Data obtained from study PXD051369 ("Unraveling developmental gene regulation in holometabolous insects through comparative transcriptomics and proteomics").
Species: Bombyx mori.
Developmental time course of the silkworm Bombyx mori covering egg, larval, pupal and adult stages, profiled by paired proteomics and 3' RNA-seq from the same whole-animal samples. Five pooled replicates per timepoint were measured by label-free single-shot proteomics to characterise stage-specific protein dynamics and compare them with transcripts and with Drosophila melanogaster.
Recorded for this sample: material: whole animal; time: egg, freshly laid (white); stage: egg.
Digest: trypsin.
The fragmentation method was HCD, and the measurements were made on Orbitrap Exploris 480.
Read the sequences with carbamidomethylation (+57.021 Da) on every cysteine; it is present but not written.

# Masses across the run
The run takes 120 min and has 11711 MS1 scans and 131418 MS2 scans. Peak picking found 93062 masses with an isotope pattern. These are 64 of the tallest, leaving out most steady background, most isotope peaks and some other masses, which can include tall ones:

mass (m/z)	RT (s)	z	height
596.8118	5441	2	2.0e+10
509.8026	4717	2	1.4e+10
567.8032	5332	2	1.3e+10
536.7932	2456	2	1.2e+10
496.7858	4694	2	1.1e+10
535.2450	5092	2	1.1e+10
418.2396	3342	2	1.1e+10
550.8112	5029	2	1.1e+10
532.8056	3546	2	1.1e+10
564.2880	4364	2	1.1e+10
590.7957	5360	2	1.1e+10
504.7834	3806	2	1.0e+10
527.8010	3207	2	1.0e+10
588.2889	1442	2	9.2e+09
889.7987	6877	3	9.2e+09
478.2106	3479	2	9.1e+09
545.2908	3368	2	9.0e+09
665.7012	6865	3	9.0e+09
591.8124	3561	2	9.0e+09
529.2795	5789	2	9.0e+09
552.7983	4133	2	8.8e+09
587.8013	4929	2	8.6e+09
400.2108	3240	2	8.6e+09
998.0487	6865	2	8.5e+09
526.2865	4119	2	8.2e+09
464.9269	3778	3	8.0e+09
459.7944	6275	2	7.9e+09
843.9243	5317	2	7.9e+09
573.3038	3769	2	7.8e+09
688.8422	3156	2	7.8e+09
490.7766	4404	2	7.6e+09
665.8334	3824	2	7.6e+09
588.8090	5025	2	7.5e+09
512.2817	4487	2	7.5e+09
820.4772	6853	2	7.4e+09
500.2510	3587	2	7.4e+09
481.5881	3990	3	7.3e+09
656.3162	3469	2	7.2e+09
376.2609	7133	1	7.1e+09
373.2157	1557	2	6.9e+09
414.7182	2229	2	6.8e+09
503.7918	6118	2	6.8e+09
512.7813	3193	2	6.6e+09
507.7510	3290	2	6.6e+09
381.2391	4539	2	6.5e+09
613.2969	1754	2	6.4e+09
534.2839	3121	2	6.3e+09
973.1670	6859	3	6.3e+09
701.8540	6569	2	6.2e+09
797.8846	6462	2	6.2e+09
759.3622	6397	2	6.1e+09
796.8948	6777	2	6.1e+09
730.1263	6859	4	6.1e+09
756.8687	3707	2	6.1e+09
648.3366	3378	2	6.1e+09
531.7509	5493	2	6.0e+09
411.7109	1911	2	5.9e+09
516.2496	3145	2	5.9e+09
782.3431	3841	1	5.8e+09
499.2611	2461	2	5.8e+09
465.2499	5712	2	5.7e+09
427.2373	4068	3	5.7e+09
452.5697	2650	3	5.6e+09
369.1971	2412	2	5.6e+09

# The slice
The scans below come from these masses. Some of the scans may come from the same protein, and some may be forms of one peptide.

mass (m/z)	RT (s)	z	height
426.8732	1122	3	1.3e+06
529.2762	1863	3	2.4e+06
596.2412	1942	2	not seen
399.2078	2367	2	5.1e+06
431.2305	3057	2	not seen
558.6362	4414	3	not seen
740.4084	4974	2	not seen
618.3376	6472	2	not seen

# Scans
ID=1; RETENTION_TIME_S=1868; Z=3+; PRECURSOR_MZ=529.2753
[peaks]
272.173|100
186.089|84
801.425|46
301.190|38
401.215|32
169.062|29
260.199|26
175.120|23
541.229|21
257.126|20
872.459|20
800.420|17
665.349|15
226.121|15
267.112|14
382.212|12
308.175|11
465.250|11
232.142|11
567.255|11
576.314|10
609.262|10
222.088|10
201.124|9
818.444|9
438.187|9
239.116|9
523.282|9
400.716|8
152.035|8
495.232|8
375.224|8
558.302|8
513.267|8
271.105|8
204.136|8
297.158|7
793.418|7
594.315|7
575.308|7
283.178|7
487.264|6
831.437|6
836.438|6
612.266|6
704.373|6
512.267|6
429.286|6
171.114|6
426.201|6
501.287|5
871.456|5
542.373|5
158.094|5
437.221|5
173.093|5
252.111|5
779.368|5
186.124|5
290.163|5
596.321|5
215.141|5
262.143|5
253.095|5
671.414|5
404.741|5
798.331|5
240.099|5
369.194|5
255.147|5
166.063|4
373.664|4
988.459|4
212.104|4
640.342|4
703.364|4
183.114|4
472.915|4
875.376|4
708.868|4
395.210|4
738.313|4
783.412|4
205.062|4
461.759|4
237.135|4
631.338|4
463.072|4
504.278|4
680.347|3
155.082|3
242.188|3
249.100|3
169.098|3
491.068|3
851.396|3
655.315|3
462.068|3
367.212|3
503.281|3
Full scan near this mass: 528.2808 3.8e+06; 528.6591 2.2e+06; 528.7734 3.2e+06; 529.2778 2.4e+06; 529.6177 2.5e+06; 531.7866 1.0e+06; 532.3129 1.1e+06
Fragment matches:
y1 +R: 175.120
y2 +P: 272.173
y4 +HN: 523.282
y4^2+: 262.143
y5 +A: 594.315
y6 +A: 665.349
y11^2+: 596.321
b4: 395.210
b6^2+ +PT: 297.158
b7 +S: 680.347
b8 +L: 793.418
y1-NH3: 158.094
y2-NH3: 255.147
y3-NH3: 369.194
a4: 367.212
Peptide call: GVTHPTSLQAAHNPR
How sure: 0.90

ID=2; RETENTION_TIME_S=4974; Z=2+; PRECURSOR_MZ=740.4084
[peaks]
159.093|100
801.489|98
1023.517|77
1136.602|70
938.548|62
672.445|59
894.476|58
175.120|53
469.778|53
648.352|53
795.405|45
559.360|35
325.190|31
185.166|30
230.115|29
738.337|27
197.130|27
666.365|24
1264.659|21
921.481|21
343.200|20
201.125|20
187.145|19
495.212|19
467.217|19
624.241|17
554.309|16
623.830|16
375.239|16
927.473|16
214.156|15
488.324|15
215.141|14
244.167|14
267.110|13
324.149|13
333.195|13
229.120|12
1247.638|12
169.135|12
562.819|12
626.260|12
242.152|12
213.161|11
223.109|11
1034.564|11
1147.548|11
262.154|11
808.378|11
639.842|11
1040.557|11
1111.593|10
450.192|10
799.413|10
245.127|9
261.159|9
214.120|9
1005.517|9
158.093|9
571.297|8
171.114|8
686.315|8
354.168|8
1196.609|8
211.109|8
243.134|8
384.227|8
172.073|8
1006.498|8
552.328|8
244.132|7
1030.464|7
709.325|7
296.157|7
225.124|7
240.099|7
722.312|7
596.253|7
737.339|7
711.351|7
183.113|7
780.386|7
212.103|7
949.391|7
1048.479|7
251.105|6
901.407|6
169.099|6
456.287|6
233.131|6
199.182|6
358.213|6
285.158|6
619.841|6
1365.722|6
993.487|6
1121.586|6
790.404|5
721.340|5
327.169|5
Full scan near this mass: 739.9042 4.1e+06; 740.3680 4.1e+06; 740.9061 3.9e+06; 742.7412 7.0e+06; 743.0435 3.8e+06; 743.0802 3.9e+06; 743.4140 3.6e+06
Fragment matches:
y1 +R: 175.120
y5: 666.365
y6 +E: 795.405
y7 +V: 894.476
y8 +E: 1023.517
y9 +L: 1136.602
y10 +Q: 1264.659
y11 +T: 1365.722
b2 +IT: 215.141
b3 +Q: 343.200
b4 +L: 456.287
b8: 927.473
y1-NH3: 158.093
y5-H2O: 648.352
y8-H2O: 1005.517
y8-NH3: 1006.498
y10-NH3: 1247.638
y10-H2O^2+: 623.830
b2-H2O: 197.130
b3-H2O: 325.190
a2: 187.145
Peptide call: ITQLEVENTYLR isolated at M+1
How sure: 0.90

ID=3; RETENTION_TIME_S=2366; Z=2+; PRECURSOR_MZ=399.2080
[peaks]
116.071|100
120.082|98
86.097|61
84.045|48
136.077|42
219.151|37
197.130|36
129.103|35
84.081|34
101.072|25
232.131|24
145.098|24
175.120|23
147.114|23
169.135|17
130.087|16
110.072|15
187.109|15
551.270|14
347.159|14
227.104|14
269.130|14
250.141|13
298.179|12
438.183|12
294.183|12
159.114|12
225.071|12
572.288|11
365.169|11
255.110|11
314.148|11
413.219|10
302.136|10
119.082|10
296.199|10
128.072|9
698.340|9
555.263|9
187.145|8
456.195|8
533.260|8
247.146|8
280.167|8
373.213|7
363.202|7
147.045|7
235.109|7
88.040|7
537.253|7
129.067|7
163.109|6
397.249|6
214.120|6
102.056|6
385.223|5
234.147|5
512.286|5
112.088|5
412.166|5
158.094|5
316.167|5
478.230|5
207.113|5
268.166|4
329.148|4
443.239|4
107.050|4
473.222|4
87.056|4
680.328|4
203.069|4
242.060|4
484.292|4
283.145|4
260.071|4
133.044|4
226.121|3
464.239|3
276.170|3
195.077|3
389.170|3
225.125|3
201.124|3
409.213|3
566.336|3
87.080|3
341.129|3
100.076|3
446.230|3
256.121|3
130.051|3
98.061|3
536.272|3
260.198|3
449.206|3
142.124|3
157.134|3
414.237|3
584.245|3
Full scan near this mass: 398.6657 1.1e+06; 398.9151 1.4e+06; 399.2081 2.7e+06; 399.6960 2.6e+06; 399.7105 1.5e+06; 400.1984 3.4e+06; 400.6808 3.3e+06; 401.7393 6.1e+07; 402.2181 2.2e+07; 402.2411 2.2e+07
Fragment matches:
y1 +K: 147.114
y2 +S: 234.147
y4 +TE: 464.239
y6 +YA: 698.340
y1-H2O: 129.103
y1-NH3: 130.087
y4-H2O: 446.230
y6-H2O: 680.328
b3-H2O: 316.167
imm E-H2O: 84.045
imm K-NH3: 84.081
imm E: 102.056
imm Y: 136.077
Peptide call: VYATESK
How sure: 0.35
Other candidates: something unlisted (0.65)

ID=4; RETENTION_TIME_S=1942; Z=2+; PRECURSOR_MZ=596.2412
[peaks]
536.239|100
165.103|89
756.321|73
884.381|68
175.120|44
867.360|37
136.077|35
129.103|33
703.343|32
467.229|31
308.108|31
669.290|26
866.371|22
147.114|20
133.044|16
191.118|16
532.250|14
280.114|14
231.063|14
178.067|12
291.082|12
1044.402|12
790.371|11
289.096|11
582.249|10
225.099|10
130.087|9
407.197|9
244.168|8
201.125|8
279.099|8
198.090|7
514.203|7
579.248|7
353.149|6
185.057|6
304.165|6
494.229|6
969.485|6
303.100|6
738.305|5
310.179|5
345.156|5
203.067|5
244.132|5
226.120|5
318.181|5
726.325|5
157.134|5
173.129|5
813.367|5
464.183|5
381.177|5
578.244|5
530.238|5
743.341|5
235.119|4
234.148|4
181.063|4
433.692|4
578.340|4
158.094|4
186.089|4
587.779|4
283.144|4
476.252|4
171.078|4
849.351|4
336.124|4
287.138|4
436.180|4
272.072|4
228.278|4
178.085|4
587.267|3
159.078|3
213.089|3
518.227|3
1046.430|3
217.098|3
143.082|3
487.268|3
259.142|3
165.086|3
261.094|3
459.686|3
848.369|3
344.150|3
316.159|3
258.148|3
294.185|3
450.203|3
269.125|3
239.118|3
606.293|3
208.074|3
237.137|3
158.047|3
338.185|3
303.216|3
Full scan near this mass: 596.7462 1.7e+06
Fragment matches:
y1 +R: 175.120
y2 +E: 304.165
y3 +Y: 467.229
y4 +D: 582.249
y5 +S: 669.290
y6 +S: 756.321
y7 +Q: 884.381
y8 +C: 1044.402
b2 +FC: 308.108
y1-NH3: 158.094
y2-NH3: 287.138
y3-NH3: 450.203
y6-H2O: 738.305
y7-H2O: 866.371
y7-NH3: 867.360
y7-H2O^2+: 433.692
y8-NH3^2+: 514.203
a2: 280.114
imm C(cam): 133.044
imm Y: 136.077
Peptide call: FCQSSDYER
How sure: 0.99

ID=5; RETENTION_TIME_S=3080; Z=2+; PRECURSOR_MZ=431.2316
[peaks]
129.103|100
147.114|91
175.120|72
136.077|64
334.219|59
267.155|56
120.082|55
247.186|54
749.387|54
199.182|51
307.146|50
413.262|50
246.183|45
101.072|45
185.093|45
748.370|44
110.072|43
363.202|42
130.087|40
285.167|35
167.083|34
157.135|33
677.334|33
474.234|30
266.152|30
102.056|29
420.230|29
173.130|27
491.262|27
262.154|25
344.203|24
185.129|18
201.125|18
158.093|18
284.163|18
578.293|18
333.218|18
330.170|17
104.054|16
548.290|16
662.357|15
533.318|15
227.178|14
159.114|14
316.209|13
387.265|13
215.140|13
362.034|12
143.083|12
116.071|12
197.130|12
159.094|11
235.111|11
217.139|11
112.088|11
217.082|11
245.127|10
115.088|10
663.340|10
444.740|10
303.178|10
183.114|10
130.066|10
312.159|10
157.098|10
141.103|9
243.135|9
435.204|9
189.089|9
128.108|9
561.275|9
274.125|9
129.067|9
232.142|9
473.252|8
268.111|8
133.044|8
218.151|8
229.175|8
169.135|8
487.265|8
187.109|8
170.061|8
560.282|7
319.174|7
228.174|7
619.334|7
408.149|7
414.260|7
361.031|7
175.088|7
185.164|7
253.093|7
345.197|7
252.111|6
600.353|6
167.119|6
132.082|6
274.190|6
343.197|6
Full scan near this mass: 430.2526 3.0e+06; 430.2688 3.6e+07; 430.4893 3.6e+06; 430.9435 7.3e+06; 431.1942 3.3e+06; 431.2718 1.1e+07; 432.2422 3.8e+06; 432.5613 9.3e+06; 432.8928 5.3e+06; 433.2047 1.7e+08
Fragment matches:
y1 +R: 175.120
y3 +ME: 435.204
y4 +L: 548.290
y5 +E: 677.334
y6 +A: 748.370
b2 +IA: 185.129
y1-NH3: 158.093
b2-H2O: 167.119
a2: 157.135
imm E: 102.056
imm M: 104.054
imm R-NH3: 112.088
Peptide call: IAELMER
How sure: 0.85
Other candidates: something unlisted (0.15)

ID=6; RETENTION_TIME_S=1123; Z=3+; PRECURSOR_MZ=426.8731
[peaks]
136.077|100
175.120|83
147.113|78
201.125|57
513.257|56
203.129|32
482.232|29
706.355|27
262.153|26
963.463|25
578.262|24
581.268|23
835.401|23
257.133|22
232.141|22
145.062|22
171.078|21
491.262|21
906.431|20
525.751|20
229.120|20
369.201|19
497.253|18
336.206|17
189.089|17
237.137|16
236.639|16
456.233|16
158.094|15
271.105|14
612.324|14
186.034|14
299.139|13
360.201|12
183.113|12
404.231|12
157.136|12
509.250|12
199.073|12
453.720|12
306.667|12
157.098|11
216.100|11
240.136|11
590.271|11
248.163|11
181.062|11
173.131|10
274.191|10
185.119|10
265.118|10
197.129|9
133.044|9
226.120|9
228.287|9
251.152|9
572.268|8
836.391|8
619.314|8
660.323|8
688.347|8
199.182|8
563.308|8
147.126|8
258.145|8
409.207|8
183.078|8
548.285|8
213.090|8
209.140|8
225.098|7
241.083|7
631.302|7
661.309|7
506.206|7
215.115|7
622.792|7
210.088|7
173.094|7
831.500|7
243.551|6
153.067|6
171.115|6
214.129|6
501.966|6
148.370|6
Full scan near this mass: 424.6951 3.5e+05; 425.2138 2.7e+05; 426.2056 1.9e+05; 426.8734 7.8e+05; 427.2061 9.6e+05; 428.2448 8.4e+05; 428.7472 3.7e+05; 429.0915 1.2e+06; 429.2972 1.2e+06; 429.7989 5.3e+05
Fragment matches: none
Peptide call: not identified

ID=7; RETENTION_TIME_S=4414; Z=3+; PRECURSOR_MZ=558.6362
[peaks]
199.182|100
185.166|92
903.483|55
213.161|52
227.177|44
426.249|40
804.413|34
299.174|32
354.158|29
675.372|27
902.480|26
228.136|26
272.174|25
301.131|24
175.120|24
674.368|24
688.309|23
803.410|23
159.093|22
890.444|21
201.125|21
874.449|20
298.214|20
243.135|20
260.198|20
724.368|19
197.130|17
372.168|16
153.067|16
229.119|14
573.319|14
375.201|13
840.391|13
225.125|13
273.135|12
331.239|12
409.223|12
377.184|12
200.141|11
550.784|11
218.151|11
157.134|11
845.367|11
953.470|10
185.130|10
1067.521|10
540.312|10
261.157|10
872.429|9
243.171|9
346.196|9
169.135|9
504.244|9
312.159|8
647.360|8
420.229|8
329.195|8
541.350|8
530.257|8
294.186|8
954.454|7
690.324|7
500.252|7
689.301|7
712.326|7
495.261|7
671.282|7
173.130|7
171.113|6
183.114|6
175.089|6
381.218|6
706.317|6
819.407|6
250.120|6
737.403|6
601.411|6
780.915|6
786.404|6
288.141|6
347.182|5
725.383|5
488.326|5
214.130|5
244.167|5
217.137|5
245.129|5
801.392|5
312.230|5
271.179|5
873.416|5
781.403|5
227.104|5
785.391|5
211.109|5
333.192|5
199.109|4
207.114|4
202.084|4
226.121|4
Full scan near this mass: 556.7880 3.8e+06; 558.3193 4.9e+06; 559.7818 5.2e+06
Fragment matches:
y2 +AK: 218.151
y3 +Y: 381.218
y4 +N: 495.261
y13^2+: 724.368
y14^2+ +L: 780.915
b2 +LL: 227.177
y2-H2O: 200.141
y2-NH3: 201.125
a2: 199.182
Peptide call: LLIDRDPDGAINYAK
How sure: 0.90
Likely co-fragmented peptide: VIVETFPPGR, 2+, precursor 557.82. Ions: y1 175.120, b2 213.161, b3 312.230, y3 329.195, y4 426.249, y5 573.319, y6 674.368, y7 803.410, y8 902.480

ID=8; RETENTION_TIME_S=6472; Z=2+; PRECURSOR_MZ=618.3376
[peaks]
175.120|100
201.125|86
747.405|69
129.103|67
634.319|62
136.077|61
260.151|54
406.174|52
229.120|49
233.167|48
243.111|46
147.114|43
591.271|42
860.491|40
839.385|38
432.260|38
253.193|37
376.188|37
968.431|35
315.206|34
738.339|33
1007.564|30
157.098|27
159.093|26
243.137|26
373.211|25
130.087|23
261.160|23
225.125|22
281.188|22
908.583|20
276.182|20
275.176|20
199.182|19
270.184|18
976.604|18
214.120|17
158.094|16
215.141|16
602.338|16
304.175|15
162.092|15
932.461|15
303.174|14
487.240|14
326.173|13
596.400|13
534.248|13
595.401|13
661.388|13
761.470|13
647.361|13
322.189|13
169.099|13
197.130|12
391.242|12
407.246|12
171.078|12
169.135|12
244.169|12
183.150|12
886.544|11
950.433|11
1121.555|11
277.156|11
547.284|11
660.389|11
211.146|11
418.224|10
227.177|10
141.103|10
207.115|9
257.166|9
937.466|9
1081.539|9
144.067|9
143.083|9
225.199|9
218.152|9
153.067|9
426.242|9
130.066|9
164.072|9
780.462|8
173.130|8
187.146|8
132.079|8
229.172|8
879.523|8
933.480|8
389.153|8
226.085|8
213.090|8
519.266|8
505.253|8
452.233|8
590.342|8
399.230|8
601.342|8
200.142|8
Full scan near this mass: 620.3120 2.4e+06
Fragment matches:
y1 +R: 175.120
y4 +GSL: 432.260
y5 +D: 547.284
y6 +S: 634.319
y7 +L: 747.405
y8 +L: 860.491
y9 +F: 1007.564
b2 +DI: 229.120
b3 +F: 376.188
y1-NH3: 158.094
a2: 201.125
Peptide call: DIFLLSDGSLR
How sure: 0.99

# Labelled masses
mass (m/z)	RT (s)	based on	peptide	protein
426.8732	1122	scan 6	not assigned	-
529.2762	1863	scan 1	GVTHPTSLQAAHNPR	Uncharacterized protein (A0A8R2DPF9)
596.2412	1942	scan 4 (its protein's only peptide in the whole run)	FCQSSDYER	Signal recognition particle subunit SRP72 (A0A8R2M5E1) (rests on one peptide)
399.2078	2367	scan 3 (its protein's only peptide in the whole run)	VYATESK (only a guess)	Ion transport domain-containing protein (A0A8R2AM17), if the peptide is right (rests on one peptide)
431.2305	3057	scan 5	IAELMER	Uncharacterized protein (A0A8R2DPF9)
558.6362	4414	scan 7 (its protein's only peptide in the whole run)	LLIDRDPDGAINYAK	DNA polymerase (A0A8R2LXQ3) (rests on one peptide)
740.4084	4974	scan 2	ITQLEVENTYLR isolated at M+1	Uncharacterized protein (A0A8R2DPF9)
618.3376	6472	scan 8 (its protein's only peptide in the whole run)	DIFLLSDGSLR	BTB domain-containing protein (A0A8R1WHS2) (rests on one peptide)

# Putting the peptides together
- Scans 1, 2 and 5: 3 peptides of Uncharacterized protein (A0A8R2DPF9). These scans cover residues 38-52 and 1006-1024 of its 1052 residues.